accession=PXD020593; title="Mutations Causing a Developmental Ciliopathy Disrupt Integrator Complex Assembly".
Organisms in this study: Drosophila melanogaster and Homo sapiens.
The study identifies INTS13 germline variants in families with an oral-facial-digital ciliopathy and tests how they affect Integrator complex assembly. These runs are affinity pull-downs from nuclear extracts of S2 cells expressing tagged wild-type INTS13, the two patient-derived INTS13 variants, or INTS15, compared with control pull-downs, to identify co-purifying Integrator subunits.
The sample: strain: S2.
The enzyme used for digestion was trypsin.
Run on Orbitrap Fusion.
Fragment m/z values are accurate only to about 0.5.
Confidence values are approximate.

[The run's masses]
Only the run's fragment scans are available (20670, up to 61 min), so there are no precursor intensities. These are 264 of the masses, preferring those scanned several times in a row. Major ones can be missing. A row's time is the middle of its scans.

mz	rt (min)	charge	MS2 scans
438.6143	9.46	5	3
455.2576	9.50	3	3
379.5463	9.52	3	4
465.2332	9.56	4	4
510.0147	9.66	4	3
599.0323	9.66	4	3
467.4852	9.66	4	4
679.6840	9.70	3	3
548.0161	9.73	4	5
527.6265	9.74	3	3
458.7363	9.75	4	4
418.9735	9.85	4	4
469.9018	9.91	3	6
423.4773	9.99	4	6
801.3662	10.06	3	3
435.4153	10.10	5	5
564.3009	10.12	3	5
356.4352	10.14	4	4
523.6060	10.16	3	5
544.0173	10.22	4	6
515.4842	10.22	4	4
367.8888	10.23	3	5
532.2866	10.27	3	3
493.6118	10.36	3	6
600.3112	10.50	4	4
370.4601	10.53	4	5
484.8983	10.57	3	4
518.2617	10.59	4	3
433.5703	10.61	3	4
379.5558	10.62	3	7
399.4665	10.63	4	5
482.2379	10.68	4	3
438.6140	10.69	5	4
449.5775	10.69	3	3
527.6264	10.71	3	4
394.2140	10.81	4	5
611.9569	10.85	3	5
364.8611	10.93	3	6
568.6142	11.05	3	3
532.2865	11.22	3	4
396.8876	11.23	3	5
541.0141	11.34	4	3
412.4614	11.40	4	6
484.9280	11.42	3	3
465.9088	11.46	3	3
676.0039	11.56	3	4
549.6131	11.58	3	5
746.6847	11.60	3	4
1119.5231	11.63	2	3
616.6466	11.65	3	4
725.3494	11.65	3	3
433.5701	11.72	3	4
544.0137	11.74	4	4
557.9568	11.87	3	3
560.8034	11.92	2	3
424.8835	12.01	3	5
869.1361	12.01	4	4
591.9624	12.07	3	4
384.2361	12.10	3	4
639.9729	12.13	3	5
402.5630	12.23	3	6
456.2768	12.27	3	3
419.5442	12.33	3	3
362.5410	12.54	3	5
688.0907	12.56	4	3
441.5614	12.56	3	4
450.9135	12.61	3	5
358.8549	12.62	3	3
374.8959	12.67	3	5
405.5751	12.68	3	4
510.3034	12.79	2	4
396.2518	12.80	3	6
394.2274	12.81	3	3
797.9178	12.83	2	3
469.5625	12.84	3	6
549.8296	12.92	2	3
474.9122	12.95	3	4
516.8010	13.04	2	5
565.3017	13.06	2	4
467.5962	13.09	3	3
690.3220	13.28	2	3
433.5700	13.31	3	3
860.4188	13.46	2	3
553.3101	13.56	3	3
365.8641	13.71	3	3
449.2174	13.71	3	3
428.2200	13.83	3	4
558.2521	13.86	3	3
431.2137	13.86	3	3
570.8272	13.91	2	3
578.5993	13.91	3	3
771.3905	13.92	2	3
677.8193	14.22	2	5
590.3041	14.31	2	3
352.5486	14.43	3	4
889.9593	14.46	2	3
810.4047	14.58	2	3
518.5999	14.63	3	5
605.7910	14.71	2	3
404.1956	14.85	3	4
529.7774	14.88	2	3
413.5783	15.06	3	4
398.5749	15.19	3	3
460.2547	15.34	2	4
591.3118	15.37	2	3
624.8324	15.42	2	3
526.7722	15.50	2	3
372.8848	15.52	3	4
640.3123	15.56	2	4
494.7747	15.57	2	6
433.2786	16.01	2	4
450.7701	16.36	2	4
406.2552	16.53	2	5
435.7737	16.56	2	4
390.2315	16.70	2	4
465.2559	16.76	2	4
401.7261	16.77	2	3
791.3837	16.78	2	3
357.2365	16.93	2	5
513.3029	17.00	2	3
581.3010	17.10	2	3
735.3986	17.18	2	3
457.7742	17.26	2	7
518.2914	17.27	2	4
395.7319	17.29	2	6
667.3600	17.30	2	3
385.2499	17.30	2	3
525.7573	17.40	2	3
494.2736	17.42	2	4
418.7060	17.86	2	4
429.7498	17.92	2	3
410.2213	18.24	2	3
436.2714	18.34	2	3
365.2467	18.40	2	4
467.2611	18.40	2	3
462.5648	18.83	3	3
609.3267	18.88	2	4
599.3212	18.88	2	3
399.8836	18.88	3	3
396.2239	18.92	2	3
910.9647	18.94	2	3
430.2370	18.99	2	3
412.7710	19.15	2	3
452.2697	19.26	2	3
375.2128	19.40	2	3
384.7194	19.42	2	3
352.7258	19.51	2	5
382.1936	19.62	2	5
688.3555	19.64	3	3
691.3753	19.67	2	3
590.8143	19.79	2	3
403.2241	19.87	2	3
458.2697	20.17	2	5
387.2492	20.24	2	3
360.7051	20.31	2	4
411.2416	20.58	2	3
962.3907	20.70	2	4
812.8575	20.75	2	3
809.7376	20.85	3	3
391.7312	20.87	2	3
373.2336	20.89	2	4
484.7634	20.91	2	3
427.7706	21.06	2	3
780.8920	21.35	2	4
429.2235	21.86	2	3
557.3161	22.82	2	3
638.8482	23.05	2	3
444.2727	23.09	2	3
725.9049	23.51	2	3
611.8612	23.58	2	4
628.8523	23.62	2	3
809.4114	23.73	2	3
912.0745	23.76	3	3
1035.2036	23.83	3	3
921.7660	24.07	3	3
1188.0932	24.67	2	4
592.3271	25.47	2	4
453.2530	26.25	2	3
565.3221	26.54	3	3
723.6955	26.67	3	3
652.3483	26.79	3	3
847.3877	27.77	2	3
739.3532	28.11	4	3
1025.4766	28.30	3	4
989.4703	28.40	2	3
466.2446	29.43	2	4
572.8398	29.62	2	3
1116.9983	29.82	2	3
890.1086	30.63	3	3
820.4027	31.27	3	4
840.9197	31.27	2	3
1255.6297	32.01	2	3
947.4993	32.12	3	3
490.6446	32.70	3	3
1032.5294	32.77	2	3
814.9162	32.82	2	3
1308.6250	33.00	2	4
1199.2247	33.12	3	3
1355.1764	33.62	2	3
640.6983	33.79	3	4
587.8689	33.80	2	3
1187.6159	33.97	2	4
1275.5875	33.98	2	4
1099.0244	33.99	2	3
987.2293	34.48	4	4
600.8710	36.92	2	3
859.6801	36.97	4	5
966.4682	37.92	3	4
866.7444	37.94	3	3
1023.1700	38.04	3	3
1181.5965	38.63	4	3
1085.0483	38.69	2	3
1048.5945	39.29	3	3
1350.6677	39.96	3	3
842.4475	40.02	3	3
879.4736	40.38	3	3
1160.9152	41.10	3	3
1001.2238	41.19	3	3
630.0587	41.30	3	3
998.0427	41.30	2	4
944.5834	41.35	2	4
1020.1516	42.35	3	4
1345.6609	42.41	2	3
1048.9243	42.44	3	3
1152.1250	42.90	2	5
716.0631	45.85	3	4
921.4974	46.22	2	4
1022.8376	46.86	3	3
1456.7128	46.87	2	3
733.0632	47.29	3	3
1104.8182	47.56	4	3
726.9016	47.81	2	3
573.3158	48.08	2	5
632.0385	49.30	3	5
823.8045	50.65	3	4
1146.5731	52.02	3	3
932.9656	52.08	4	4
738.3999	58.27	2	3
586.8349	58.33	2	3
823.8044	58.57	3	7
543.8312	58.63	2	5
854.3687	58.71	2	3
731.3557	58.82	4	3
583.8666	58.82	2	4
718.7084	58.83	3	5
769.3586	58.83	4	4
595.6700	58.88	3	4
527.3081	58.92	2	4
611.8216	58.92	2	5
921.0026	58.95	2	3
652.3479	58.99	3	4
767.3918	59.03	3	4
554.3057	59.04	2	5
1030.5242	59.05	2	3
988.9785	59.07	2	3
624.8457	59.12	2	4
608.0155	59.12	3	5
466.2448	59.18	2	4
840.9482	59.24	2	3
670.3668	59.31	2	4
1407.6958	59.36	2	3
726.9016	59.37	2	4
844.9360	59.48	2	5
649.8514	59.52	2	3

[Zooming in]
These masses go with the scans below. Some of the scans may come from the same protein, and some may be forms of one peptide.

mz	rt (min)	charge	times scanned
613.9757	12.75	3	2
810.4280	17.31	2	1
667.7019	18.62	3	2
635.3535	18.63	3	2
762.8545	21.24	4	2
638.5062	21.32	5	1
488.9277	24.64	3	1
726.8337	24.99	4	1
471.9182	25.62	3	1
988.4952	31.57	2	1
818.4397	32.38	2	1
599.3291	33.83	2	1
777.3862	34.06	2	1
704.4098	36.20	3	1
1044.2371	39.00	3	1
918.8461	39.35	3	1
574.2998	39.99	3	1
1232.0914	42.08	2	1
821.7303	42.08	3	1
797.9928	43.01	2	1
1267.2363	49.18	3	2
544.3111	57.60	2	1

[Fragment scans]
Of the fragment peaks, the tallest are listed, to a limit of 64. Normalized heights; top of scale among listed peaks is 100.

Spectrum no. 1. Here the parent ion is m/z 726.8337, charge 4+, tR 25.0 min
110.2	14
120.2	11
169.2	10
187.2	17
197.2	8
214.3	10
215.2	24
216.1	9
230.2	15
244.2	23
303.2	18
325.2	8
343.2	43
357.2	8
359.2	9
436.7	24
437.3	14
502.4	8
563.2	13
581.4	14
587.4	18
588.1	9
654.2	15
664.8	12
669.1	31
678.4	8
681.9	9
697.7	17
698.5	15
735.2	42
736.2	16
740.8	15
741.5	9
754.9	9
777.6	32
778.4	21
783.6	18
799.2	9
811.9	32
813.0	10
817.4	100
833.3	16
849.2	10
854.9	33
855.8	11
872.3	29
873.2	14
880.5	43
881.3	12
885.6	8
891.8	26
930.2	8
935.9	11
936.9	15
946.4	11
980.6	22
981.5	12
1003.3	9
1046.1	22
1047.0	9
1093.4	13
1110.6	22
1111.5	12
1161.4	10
Plausible peptides:
- VDQLTQEMSIHNFTVSAMHGDMEQR, probability 0.99
Protein: Eukaryotic initiation factor 4A (eIF4A, Q02748)
Marked peaks: H immonium 110.2 | F immonium 120.2 | a(2) 187.2 | b(2)-18 197.2 | b(2) 215.2 | y(2) 303.2 | b(3)-18 325.2 | b(3) 343.2 | y(7)(2+) 436.7 | y(8)(2+) 502.4 | y(4) 563.2 | y(10)(2+) or y(15)-18(3+) 581.4 | y(17)(3+) 654.2 | y(5) 678.4 | y(6) 735.2 | y(6) M+1 736.2 | y(13)(2+) 754.9 | y(20)(3+) 783.6 | y(14)(2+) 811.9 | y(21)(3+) 817.4 | y(22)(3+) 854.9 | y(15)(2+) 880.5 | y(24)(3+) 935.9 | y(16)(2+) 936.9 | y(17)(2+) 980.6 | y(8) 1003.3 | y(18)(2+) 1046.1 | y(19)(2+) 1110.6 | y(10) 1161.4

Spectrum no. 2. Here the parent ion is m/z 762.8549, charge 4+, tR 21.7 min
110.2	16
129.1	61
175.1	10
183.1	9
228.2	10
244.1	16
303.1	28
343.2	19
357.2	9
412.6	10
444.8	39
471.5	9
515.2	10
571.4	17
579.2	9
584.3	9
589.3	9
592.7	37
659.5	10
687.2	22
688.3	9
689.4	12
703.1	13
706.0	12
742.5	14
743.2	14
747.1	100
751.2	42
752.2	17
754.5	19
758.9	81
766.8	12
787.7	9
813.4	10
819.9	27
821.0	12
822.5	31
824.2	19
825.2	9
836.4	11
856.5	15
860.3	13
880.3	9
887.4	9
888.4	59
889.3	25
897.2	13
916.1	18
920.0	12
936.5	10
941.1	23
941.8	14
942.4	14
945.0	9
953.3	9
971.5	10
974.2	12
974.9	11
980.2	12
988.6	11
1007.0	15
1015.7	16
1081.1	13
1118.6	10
Plausible peptides:
- KVDQLTQEMSIHNFTVSAMHGDM[Oxidation]EQR, probability 0.99
Protein: Eukaryotic initiation factor 4A (eIF4A, Q02748)
Marked peaks: H immonium 110.2 | y(1) 175.1 | b(2) 228.2 | y(2) 303.1 | b(3) 343.2 | y(7)(2+) 444.8 | y(4) 579.2 | b(5) 584.3 | y(10)(2+) 589.3 | y(15)(3+) 592.7 | y(17)(3+) 659.5 | y(12)(2+) 689.4 | b(12)(2+) 706.0 | y(6) 751.2 | y(6) M+1 752.2 | b(7) 813.4 | y(14)(2+) 819.9 | y(21)(3+) 822.5 | b(14)(2+) 836.4 | y(22)(3+) 860.3 | b(15)(2+) 887.4 | y(7) 888.4 | y(7) M+1 889.3 | b(8) 942.4 | y(16)(2+) 945.0 | b(17)(2+) 980.2 | y(17)(2+) 988.6 | b(18)(2+) 1015.7 | b(19)(2+) 1081.1 | y(19)(2+) 1118.6

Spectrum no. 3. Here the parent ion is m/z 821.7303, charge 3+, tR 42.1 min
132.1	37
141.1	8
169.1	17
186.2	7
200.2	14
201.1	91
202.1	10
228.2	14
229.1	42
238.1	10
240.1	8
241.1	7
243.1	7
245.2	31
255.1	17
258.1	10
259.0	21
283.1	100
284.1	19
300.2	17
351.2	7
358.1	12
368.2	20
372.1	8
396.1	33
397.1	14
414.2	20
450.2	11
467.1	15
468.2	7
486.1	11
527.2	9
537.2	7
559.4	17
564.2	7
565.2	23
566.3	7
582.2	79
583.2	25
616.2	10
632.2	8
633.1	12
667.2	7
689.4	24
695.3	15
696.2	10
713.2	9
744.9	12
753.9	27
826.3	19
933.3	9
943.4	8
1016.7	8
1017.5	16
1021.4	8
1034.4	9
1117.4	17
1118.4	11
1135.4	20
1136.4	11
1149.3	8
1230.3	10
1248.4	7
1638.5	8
Plausible peptides:
- DIEQFYHTTIEEMPANIADLI, probability 0.99
Protein: Eukaryotic initiation factor 4A (eIF4A, Q02748)
Marked peaks: y(1) 132.1 | a(2) 201.1 | b(2) 229.1 | y(2) 245.2 | b(3) 358.1 | b(7)(2+) 467.1 | b(4) 486.1 | b(5) 633.1 | b(11)(2+) 689.4 | b(12)-18(2+) 744.9 | b(12)(2+) 753.9 | y(8) 826.3 | b(7) 933.3 | b(17)(2+) or b(8)-17 1017.5 | b(8) 1034.4 | b(9)-18 1117.4 | b(9)-18 M+1 1118.4 | b(9) 1135.4 | b(9) M+1 1136.4 | b(10) 1248.4

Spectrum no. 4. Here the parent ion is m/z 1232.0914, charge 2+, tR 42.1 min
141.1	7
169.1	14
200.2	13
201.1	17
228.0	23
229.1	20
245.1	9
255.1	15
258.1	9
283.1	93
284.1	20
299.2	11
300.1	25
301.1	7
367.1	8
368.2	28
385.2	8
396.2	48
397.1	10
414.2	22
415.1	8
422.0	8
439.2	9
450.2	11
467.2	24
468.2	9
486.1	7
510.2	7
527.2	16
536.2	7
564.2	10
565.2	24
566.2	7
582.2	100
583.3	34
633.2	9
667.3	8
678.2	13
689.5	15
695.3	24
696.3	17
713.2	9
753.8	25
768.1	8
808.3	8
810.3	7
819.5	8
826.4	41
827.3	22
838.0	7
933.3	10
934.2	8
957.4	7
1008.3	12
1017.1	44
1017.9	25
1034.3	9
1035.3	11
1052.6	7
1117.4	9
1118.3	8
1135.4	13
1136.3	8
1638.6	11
Same neutral mass as scan 3, in a different charge state and at about the same time. Shared peaks include scan 3's b(5), b(7), b(8), b(9), b(11)(2+), b(12)(2+), y(2) and y(8).
Plausible peptides:
- DIEQFYHTTIEEMPANIADLI, probability 0.99
Protein: Eukaryotic initiation factor 4A (eIF4A, Q02748)
Marked peaks: a(2) 201.1 | y(2) 245.1 | b(4) 486.1 | b(5) 633.2 | b(11)(2+) 689.5 | b(12)(2+) 753.8 | a(6) 768.1 | y(8)-18 808.3 | b(13)(2+) 819.5 | y(8) 826.4 | y(8) M+1 827.3 | b(7) 933.3 | b(7) M+1 934.2 | y(9) 957.4 | b(17)(2+) 1017.1 | b(8) 1034.3 | b(18)(2+) 1052.6 | b(9)-18 1117.4 | b(9) 1135.4 | b(9) M+1 1136.3

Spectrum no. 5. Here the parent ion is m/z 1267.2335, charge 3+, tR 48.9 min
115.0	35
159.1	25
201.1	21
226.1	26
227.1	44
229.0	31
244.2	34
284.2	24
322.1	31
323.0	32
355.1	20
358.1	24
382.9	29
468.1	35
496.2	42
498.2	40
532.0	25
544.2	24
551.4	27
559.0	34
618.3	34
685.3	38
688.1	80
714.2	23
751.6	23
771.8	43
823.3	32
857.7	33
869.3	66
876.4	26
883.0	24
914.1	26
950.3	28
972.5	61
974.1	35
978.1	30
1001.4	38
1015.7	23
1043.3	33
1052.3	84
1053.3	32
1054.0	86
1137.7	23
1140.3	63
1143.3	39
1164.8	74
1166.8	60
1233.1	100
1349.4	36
Plausible peptides: none found

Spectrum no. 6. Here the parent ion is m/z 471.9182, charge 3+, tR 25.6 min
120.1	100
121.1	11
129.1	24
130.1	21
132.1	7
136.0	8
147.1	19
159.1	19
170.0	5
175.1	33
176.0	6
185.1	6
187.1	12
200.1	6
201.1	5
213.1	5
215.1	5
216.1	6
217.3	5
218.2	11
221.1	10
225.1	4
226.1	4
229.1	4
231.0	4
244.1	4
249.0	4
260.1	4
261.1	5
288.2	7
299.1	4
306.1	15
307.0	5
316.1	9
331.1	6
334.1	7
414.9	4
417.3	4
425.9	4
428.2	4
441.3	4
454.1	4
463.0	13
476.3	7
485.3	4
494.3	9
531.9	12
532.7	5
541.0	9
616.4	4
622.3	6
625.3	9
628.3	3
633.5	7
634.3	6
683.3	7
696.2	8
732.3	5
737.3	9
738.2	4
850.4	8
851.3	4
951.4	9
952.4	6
Plausible peptides:
- FWETLDKYIAK, probability 0.98
Protein: Hyrax (hyx, Q9VHI1)
Marked peaks: F immonium 120.1 | y(1)-18 129.1 | Y immonium 136.0 | y(1) 147.1 | W immonium 159.1 | y(2) 218.2 | a(2) 306.1 | b(2)-18 316.1 | y(3) 331.1 | b(2) 334.1 | y(7)(2+) 425.9 | b(3) 463.0 | y(4) 494.3 | y(9)-18(2+) 531.9 | y(9)(2+) 541.0 | y(5) 622.3 | y(6) 737.3 | y(6) M+1 738.2 | y(7) 850.4 | y(7) M+1 851.3 | y(8) 951.4 | y(8) M+1 952.4

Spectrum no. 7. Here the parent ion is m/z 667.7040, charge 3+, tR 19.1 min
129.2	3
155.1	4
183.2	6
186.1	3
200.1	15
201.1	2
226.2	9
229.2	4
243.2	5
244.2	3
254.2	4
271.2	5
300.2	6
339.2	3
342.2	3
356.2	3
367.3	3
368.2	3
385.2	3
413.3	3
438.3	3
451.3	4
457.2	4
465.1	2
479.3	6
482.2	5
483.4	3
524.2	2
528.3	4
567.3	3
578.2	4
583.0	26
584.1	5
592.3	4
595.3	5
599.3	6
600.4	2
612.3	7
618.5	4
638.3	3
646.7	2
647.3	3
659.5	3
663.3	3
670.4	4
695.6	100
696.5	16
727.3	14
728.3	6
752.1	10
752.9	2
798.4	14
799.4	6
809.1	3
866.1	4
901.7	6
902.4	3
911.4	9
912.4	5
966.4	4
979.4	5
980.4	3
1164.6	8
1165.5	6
Plausible peptides:
- AQANNLPGAPGVIAGAAAGRPK, probability 0.99
Protein: Hyrax (hyx, Q9VHI1)
Marked peaks: b(2) 200.1 | y(2)-18 226.2 | a(3) 243.2 | b(3) 271.2 | y(6)(2+) 300.2 | b(4) 385.2 | y(4) 457.2 | b(5)-17 482.2 | y(5) 528.3 | y(13)(2+) 583.0 | b(6)-17 595.3 | y(6) 599.3 | y(6) M+1 600.4 | b(6) 612.3 | y(14)(2+) 618.5 | y(7) 670.4 | y(16)(2+) 695.6 | y(8) 727.3 | y(17)(2+) 752.1 | y(9) 798.4 | y(9) M+1 799.4 | y(18)(2+) 809.1 | y(19)(2+) 866.1 | y(20)(2+) 901.7 | y(10) 911.4 | y(10) M+1 912.4 | y(13) 1164.6 | y(13) M+1 1165.5

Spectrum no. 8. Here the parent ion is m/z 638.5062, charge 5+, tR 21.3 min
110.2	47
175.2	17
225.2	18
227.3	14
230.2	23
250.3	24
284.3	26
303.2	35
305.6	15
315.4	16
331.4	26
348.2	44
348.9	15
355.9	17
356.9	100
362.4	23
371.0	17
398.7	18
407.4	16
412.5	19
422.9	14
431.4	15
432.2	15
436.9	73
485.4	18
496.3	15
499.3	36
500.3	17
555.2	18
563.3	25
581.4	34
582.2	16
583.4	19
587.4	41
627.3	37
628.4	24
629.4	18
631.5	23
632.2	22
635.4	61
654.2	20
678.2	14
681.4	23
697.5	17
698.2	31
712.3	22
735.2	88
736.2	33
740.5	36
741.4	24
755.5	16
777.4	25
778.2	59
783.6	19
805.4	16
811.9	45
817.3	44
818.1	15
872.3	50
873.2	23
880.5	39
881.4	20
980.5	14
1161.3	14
Against scan 1, this peptide measures about 284.19 Da heavier. The peaks in common include that scan's y(6), y(7)(2+), y(10), y(14)(2+), y(15)(2+), y(17)(2+), y(17)(3+) and y(21)(3+). Shifted by that mass: that scan's b(2) to 499.3 (b(4) here), b(3) to 627.3 (b(5) here).
Plausible peptides:
- RKVDQLTQEMSIHNFTVSAMHGDMEQR, probability 0.99
Protein: Eukaryotic initiation factor 4A (eIF4A, Q02748)
Marked peaks: H immonium 110.2 | y(1) 175.2 | b(4)(2+) 250.3 | y(2) 303.2 | b(6)(2+) 371.0 | y(7)(2+) 436.9 | b(8)(2+) 485.4 | b(4) 499.3 | y(4) 563.3 | y(15)(3+) 587.4 | b(5) 627.3 | y(17)(3+) 654.2 | y(5) 678.2 | y(12)(2+) 681.4 | y(6) 735.2 | y(6) M+1 736.2 | b(6) 740.5 | y(20)(3+) or b(13)(2+) 783.6 | y(14)(2+) 811.9 | y(21)(3+) 817.3 | y(7) 872.3 | y(7) M+1 873.2 | y(15)(2+) 880.5 | y(17)(2+) 980.5 | y(10) 1161.3

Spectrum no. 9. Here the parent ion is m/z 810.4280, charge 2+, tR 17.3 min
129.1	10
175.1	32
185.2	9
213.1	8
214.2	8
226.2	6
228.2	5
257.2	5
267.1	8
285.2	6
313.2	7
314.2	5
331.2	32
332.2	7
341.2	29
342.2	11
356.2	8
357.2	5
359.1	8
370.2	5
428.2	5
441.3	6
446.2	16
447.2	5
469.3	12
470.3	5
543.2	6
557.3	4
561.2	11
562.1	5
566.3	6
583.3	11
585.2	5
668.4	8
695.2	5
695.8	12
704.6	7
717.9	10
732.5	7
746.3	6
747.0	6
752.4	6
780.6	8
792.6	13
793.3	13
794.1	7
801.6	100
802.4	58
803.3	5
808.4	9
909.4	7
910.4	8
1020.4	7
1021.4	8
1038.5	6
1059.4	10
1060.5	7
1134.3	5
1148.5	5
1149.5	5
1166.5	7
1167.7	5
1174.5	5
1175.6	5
Plausible peptides:
- KGVAINFITDDDRR, probability 0.99
Protein: Eukaryotic initiation factor 4A (eIF4A, Q02748)
Marked peaks: y(1) 175.1 | a(3) 257.2 | b(3)-18 267.1 | b(3) 285.2 | y(2)-18 313.2 | y(2) 331.2 | b(4) 356.2 | y(3)-18 428.2 | a(5) 441.3 | y(3) 446.2 | y(3) M+1 447.2 | b(5) 469.3 | y(4)-18 543.2 | y(4) 561.2 | y(4) M+1 562.1 | b(6)-17 566.3 | b(6) 583.3 | y(11)(2+) 668.4 | y(12)(2+) 717.9 | y(13)(2+) 746.3 | parent-18(2+) 801.6 | y(8)-17 1020.4 | b(10) 1059.4 | b(10) M+1 1060.5 | b(11) 1174.5

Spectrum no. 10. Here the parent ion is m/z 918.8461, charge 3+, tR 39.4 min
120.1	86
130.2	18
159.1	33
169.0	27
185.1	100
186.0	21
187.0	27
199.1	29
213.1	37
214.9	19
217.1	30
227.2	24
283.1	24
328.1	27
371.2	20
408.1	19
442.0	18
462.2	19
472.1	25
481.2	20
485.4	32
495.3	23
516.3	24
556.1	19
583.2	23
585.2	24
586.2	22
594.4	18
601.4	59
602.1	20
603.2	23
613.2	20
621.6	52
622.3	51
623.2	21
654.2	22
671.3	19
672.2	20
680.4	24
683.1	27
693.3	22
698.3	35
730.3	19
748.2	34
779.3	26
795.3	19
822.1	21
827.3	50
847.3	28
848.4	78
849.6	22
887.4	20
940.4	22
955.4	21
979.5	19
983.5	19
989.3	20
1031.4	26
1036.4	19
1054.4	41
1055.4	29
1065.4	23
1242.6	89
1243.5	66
Plausible peptides:
- VLPSGETLLELNFVPNAIVHFGFIK, probability 0.90
Protein: GH28815p (CG18238, Q6NL44)
Marked peaks: F immonium 120.1 | a(2) 185.1 | b(2) 213.1 | y(9)(2+) 516.3 | b(6) 583.2 | y(12)(2+) 671.3 | b(13)-18(2+) 698.3 | y(6)-18 730.3 | y(6) 748.2 | b(8)-18 779.3 | y(7) 847.3 | y(23)(3+) 848.4 | y(17)(2+) 979.5 | y(9) 1031.4 | y(18)(2+) 1036.4 | y(11) 1242.6 | y(11) M+1 1243.5

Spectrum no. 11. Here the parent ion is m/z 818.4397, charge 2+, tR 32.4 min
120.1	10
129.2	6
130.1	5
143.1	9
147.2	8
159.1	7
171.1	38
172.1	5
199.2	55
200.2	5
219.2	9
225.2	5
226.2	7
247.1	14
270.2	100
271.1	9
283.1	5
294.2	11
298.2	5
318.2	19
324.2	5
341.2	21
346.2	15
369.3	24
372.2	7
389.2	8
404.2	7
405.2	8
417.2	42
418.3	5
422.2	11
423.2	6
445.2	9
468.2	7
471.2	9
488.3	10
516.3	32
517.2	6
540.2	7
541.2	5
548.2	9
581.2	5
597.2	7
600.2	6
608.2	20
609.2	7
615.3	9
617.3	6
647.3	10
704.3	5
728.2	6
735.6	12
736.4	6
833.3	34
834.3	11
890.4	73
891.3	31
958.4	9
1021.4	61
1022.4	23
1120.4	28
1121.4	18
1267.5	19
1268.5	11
Plausible peptides:
- VVAVFVMGPQWQFK, probability 0.99
Protein: Hyrax (hyx, Q9VHI1)
Marked peaks: F immonium 120.1 | y(1) 147.2 | W immonium 159.1 | a(2) 171.1 | b(2) 199.2 | b(3) 270.2 | y(2) 294.2 | a(4) 341.2 | b(4) 369.3 | y(3)-18 404.2 | y(3)-17 405.2 | y(3) 422.2 | a(5) 488.3 | b(5) 516.3 | b(5) M+1 517.2 | b(6)-18 597.2 | y(4) 608.2 | y(4) M+1 609.2 | b(6) 615.3 | b(7)-18 728.2 | y(6) 833.3 | y(6) M+1 834.3 | y(7) 890.4 | y(7) M+1 891.3 | y(8) 1021.4 | y(8) M+1 1022.4 | y(9) 1120.4 | y(9) M+1 1121.4 | y(10) 1267.5 | y(10) M+1 1268.5

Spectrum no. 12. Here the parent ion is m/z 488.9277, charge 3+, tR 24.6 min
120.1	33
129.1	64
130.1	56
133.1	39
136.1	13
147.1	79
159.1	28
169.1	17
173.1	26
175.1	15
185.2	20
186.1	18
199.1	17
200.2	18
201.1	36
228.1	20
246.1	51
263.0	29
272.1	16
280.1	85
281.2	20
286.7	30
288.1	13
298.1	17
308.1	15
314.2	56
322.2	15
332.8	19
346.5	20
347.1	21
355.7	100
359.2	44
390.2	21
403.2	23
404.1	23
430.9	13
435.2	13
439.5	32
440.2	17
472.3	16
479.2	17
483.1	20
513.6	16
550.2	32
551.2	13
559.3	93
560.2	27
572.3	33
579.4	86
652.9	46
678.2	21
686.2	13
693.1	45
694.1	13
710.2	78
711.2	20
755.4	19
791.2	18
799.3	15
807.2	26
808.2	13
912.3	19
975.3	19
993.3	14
Plausible peptides:
- C[Carbamidomethyl]FMRDPVSILVK, probability 0.99
Protein: Eukaryotic initiation factor 4A (eIF4A, Q02748)
Marked peaks: F immonium 120.1 | y(1)-18 129.1 | a(1) 133.1 | y(1) 147.1 | y(2)-18 228.1 | y(2) 246.1 | a(2) 280.1 | b(4)(2+) 298.1 | b(2) 308.1 | b(5)(2+) 355.7 | y(3) 359.2 | b(6)(2+) 404.1 | y(4) 472.3 | parent-18(3+) 483.1 | y(5) 559.3 | y(5) M+1 560.2 | y(10)(2+) 579.4 | y(11)(2+) 652.9 | b(5) 710.2 | b(5) M+1 711.2 | y(7) 755.4 | b(6) 807.2 | b(6) M+1 808.2 | b(8) 993.3

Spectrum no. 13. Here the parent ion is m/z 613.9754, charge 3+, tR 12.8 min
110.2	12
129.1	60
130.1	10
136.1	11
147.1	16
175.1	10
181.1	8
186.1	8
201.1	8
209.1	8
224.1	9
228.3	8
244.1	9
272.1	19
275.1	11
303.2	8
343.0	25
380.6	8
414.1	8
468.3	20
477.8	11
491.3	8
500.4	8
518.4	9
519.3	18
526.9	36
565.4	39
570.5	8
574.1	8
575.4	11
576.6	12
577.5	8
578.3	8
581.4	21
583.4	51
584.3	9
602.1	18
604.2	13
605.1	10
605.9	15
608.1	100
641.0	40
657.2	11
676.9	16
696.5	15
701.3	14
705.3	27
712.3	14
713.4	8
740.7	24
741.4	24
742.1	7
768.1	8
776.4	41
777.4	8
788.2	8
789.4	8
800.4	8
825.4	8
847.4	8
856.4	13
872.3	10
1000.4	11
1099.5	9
Plausible peptides:
- QC[Carbamidomethyl]AAEDIPAVNRPDRK, probability 0.99
Protein: Hyrax (hyx, Q9VHI1)
Marked peaks: y(1)-18 129.1 | y(1) 147.1 | b(2)-17 272.1 | y(2) 303.2 | b(3)-17 343.0 | b(4)-17 414.1 | b(10)-18(2+) 519.3 | y(9)(2+) 526.9 | b(15)(3+) 565.4 | y(10)(2+) 583.4 | parent-18(3+) 608.1 | y(11)(2+) 641.0 | b(6)-18 657.2 | y(12)-18(2+) 696.5 | y(12)(2+) 705.3 | b(13)(2+) 712.3 | y(14)(2+) 776.4 | b(7) 788.2 | y(15)(2+) 856.4

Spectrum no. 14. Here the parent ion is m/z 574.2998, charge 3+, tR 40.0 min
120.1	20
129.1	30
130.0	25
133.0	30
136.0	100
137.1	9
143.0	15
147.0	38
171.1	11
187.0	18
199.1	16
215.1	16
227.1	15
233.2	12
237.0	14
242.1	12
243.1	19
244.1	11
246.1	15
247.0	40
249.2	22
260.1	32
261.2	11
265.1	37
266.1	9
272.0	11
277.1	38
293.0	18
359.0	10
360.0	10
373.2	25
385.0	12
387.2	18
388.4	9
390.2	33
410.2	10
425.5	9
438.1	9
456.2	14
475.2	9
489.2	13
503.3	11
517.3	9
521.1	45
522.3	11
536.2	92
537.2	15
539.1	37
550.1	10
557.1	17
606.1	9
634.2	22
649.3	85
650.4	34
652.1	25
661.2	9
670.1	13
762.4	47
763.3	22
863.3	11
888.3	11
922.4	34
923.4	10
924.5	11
Plausible peptides:
- EYYTLEC[Carbamidomethyl]LLYLLK, probability 0.99
Protein: Hyrax (hyx, Q9VHI1)
Marked peaks: y(1)-18 129.1 | Y immonium 136.0 | y(1) 147.0 | y(3)(2+) 187.0 | y(2)-18 242.1 | y(2) 260.1 | a(2) 265.1 | b(2) 293.0 | y(3) 373.2 | b(3) 456.2 | y(4) 536.2 | y(4) M+1 537.2 | b(4)-18 539.1 | b(4) 557.1 | y(5) 649.3 | y(5) M+1 650.4 | b(5) 670.1 | y(6) 762.4 | y(6) M+1 763.3 | y(7) 922.4 | y(7) M+1 923.4

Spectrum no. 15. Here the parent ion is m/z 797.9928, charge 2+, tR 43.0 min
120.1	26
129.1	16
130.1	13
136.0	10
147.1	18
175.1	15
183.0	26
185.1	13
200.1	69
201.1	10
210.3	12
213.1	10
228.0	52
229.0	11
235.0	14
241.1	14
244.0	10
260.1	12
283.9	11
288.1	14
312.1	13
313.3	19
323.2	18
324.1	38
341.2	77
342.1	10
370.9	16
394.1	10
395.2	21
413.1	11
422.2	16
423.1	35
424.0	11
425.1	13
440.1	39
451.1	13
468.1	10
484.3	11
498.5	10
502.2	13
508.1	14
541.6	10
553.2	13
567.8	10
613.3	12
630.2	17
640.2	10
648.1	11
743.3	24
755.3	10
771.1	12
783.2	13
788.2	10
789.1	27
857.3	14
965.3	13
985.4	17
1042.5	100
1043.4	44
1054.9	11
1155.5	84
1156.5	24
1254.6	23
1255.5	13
Plausible peptides:
- QVLVIGEIIQELLK, probability 0.99
Protein: Elongator complex protein 3 (Elp3, Q9VQZ6)
Marked peaks: y(1) 147.1 | a(2) 200.1 | b(2) 228.0 | y(2) 260.1 | b(3)-17 324.1 | b(3) 341.2 | b(4)-18 422.2 | b(4)-17 423.1 | b(4)-17 M+1 424.0 | b(4) 440.1 | y(4)-18 or y(8)-18(2+) 484.3 | y(4) 502.2 | b(5) 553.2 | y(5)-17 613.3 | y(5) 630.2 | y(6) 743.3 | parent-18(2+) 789.1 | b(9) 965.3 | y(8) 985.4 | y(9) 1042.5 | y(9) M+1 1043.4 | y(10) 1155.5 | y(10) M+1 1156.5 | y(11) 1254.6 | y(11) M+1 1255.5

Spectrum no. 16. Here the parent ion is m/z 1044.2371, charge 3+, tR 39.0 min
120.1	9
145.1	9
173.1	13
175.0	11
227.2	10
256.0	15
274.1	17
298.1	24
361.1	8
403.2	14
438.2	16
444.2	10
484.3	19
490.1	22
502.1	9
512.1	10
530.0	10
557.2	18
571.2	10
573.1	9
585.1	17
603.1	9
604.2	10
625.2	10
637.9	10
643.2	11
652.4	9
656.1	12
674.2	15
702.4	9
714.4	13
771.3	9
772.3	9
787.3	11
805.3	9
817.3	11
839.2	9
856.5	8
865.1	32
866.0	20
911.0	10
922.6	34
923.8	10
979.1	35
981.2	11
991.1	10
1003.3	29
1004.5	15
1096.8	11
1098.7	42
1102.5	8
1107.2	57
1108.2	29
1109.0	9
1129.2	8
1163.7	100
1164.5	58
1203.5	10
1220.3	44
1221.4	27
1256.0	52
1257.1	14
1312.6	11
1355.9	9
Plausible peptides:
- TATFSIAILQQIDTSIREC[Carbamidomethyl]QALILAPTR, probability 0.99
Protein: Eukaryotic initiation factor 4A (eIF4A, Q02748)
Marked peaks: F immonium 120.1 | a(2) 145.1 | b(2) 173.1 | y(1) 175.0 | b(3) 274.1 | b(4)-18 or b(8)(2+) 403.2 | y(4) 444.2 | y(5) 557.2 | y(6)-18 652.4 | y(12)(2+) 714.4 | y(15)(2+) 865.1 | y(16)(2+) 922.6 | y(17)(2+) 979.1 | y(19)(2+) 1107.2 | y(20)(2+) 1163.7 | y(21)(2+) 1220.3 | y(22)(2+) 1256.0 | y(23)(2+) 1312.6 | y(24)(2+) 1355.9

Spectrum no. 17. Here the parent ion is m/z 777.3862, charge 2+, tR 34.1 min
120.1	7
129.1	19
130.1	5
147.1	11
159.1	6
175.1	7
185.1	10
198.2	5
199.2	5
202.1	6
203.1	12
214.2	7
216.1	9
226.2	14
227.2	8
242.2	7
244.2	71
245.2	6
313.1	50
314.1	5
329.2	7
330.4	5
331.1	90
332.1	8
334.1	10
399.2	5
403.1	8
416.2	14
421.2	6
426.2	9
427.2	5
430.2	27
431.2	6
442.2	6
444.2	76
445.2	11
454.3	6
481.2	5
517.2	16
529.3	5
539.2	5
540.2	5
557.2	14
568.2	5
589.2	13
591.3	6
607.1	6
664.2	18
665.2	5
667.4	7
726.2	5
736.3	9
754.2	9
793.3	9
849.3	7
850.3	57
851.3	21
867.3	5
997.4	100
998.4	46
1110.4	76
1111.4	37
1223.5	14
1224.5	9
Plausible peptides:
- DSQIIFGEFSWPK, probability 0.99
Protein: Hyrax (hyx, Q9VHI1)
Marked peaks: F immonium 120.1 | y(1)-18 129.1 | y(1) 147.1 | W immonium 159.1 | a(2) 175.1 | b(2)-18 185.1 | b(2) 203.1 | y(2)-18 226.2 | y(2) 244.2 | b(3)-18 313.1 | b(3) 331.1 | a(4) 416.2 | b(4)-18 426.2 | y(3) 430.2 | y(3) M+1 431.2 | b(4) 444.2 | b(4) M+1 445.2 | y(4) 517.2 | a(5) 529.3 | b(5)-18 539.2 | b(5)-17 540.2 | b(5) 557.2 | y(5) 664.2 | y(5) M+1 665.2 | y(6) 793.3 | y(7) 850.3 | y(7) M+1 851.3 | y(8) 997.4 | y(8) M+1 998.4 | y(9) 1110.4 | y(9) M+1 1111.4 | y(10) 1223.5 | y(10) M+1 1224.5

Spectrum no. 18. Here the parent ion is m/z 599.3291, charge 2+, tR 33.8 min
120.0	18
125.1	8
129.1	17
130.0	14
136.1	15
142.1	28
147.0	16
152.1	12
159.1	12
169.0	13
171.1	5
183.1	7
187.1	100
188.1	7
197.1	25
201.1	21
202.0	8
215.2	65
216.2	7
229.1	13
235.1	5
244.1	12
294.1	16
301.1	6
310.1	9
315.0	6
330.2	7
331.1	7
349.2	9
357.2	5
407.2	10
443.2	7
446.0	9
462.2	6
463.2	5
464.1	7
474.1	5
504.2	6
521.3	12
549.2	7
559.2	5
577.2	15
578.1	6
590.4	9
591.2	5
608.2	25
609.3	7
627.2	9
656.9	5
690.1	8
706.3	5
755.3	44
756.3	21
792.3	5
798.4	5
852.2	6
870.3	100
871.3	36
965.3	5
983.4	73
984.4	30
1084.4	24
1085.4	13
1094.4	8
Plausible peptides:
- LTIDFSNLFK, probability 0.99
Protein: Discs large 5, isoform A (Dlg5, Q9VKG8)
Marked peaks: F immonium 120.0 | y(1)-18 129.1 | y(1) 147.0 | a(2) 187.1 | b(2)-18 197.1 | b(2) 215.2 | y(2) 294.1 | b(3)-18 310.1 | y(3) 407.2 | b(4) 443.2 | y(4)-17 504.2 | y(4) 521.3 | y(5) 608.2 | y(5) M+1 609.3 | y(6) 755.3 | y(6) M+1 756.3 | y(7) 870.3 | y(7) M+1 871.3 | y(8) 983.4 | y(8) M+1 984.4 | y(9) 1084.4 | y(9) M+1 1085.4

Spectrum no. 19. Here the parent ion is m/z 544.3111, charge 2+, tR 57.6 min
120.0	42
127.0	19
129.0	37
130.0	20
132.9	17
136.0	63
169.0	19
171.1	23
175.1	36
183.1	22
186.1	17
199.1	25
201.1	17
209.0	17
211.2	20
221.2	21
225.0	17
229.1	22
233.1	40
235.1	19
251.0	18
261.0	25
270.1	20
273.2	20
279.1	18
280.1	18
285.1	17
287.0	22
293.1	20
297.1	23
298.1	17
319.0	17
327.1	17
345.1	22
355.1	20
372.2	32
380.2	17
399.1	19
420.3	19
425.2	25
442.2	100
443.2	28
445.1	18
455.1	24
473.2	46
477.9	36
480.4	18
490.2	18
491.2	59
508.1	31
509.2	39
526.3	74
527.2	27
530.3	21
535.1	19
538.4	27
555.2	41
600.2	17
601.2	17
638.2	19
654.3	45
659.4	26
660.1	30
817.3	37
Plausible peptides: unidentified

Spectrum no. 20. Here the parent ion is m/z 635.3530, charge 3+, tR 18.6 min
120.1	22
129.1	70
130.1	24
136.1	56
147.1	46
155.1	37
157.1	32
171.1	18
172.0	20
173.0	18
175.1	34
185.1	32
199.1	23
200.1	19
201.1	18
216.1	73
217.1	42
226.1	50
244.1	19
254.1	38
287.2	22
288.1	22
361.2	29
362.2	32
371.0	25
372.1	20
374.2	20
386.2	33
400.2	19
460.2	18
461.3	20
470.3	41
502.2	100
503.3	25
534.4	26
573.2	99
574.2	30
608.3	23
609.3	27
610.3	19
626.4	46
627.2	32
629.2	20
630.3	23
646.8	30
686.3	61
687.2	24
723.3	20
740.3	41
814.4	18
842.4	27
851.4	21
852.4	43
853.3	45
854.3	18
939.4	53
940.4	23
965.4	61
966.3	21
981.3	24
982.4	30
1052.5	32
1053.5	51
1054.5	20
Plausible peptides:
- KAQANNLPGAPGVIAGAAAGR, probability 0.99
Protein: Hyrax (hyx, Q9VHI1)
Marked peaks: y(1)-18 157.1 | a(2) 172.0 | y(1) 175.1 | y(7)(2+) 287.2 | y(4) 374.2 | y(11)(2+) 470.3 | y(6) 502.2 | y(6) M+1 503.3 | y(13)(2+) 534.4 | y(7) 573.2 | y(7) M+1 574.2 | parent-18(3+) 629.2 | y(8) 686.3 | y(8) M+1 687.2 | b(7)-17 723.3 | b(7) 740.3 | y(10) 842.4 | y(19)(2+) 853.3 | y(11) 939.4 | y(11) M+1 940.4 | b(10) 965.4 | b(10) M+1 966.3

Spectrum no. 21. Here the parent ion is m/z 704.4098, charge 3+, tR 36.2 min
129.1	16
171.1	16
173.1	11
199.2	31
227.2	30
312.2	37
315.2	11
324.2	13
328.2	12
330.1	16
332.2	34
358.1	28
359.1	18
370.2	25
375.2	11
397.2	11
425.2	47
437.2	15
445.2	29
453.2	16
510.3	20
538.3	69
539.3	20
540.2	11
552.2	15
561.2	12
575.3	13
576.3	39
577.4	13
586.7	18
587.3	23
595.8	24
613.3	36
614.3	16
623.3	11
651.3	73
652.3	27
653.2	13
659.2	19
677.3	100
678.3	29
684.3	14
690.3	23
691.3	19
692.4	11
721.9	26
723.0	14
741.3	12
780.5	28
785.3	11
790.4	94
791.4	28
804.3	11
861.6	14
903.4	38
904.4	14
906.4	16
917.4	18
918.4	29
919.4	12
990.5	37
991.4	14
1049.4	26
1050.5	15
Plausible peptides:
- TPIIIIPSANTSLITMLNAK, probability 0.99
Protein: Hyrax (hyx, Q9VHI1)
Marked peaks: a(2) 171.1 | b(2) 199.2 | b(3) 312.2 | y(3) 332.2 | a(4) 397.2 | b(4) 425.2 | y(4) 445.2 | a(5) 510.3 | b(5) 538.3 | b(5) M+1 539.3 | b(11)-18(2+) 552.2 | b(11)(2+) 561.2 | y(5) 576.3 | y(5) M+1 577.4 | b(12)-18(2+) 595.8 | b(6) 651.3 | b(6) M+1 652.3 | y(6) 677.3 | y(6) M+1 678.3 | y(7) 790.4 | y(7) M+1 791.4 | y(8) 903.4 | y(8) M+1 904.4 | b(9) 906.4 | y(9) 990.5 | y(9) M+1 991.4

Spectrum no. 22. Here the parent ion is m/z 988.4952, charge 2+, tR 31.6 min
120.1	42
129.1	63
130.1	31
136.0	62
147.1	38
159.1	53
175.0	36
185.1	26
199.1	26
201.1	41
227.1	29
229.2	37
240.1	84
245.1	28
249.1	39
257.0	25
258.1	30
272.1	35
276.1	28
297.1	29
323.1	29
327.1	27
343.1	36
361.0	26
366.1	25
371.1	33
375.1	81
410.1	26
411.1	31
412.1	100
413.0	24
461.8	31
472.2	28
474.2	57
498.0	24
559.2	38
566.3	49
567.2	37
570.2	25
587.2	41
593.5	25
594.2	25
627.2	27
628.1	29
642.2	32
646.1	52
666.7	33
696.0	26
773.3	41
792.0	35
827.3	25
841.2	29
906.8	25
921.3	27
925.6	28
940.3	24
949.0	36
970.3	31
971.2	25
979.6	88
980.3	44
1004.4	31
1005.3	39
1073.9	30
Plausible peptides:
- QQGDFSPNDTIWLVVEK, probability 0.90
Protein: GH28815p (CG18238, Q6NL44)
Marked peaks: F immonium 120.1 | y(1)-18 129.1 | y(1) 147.1 | W immonium 159.1 | a(2) 229.2 | b(2)-17 240.1 | b(2) 257.0 | y(2)-18 258.1 | y(2) 276.1 | b(3)-17 297.1 | y(3) 375.1 | b(4)-18 411.1 | b(4)-17 412.1 | b(4)-17 M+1 413.0 | y(4) 474.2 | b(5)-17 559.2 | y(5)-17 570.2 | y(5) 587.2 | b(6)-17 646.1 | y(6) 773.3 | parent-18(2+) 979.6

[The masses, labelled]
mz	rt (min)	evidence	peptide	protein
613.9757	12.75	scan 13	QC[Carbamidomethyl]AAEDIPAVNRPDRK	hyx
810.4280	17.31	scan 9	KGVAINFITDDDRR	eIF4A
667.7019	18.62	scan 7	AQANNLPGAPGVIAGAAAGRPK	hyx
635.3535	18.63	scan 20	KAQANNLPGAPGVIAGAAAGR	hyx
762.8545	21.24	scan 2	KVDQLTQEMSIHNFTVSAMHGDM[Oxidation]EQR	eIF4A
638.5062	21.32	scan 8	RKVDQLTQEMSIHNFTVSAMHGDMEQR	eIF4A
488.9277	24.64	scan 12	C[Carbamidomethyl]FMRDPVSILVK	eIF4A
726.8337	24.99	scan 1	VDQLTQEMSIHNFTVSAMHGDMEQR	eIF4A
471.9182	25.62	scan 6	FWETLDKYIAK	hyx
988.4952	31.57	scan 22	QQGDFSPNDTIWLVVEK	GH28815p (Q6NL44)
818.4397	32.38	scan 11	VVAVFVMGPQWQFK	hyx
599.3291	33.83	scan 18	LTIDFSNLFK	Dlg5
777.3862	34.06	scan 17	DSQIIFGEFSWPK	hyx
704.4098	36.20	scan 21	TPIIIIPSANTSLITMLNAK	hyx
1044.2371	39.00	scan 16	TATFSIAILQQIDTSIREC[Carbamidomethyl]QALILAPTR	eIF4A
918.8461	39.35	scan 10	VLPSGETLLELNFVPNAIVHFGFIK	GH28815p (Q6NL44)
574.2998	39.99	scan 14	EYYTLEC[Carbamidomethyl]LLYLLK	hyx
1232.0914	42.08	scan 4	DIEQFYHTTIEEMPANIADLI	eIF4A
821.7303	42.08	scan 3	DIEQFYHTTIEEMPANIADLI	eIF4A
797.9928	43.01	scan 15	QVLVIGEIIQELLK	Elp3
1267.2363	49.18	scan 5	not assigned	-
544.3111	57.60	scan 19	not assigned	-

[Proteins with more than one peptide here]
- Scans 1, 2, 3, 4, 8, 9, 12 and 16: 7 peptides of Eukaryotic initiation factor 4A (eIF4A, Q02748). These scans cover residues 81-108, 223-234, 280-306, 366-379 and 383-403 of its 403 residues.
- Scans 6, 7, 11, 13, 14, 17, 20 and 21: 8 peptides of Hyrax (hyx, Q9VHI1). These scans cover residues 22-34, 53-65, 77-92, 333-355, 378-397, 452-465 and 521-531 of its 538 residues.
- Scans 10 and 22: 2 peptides of GH28815p (CG18238, Q6NL44). These scans cover residues 95-111 and 411-435 of its 478 residues.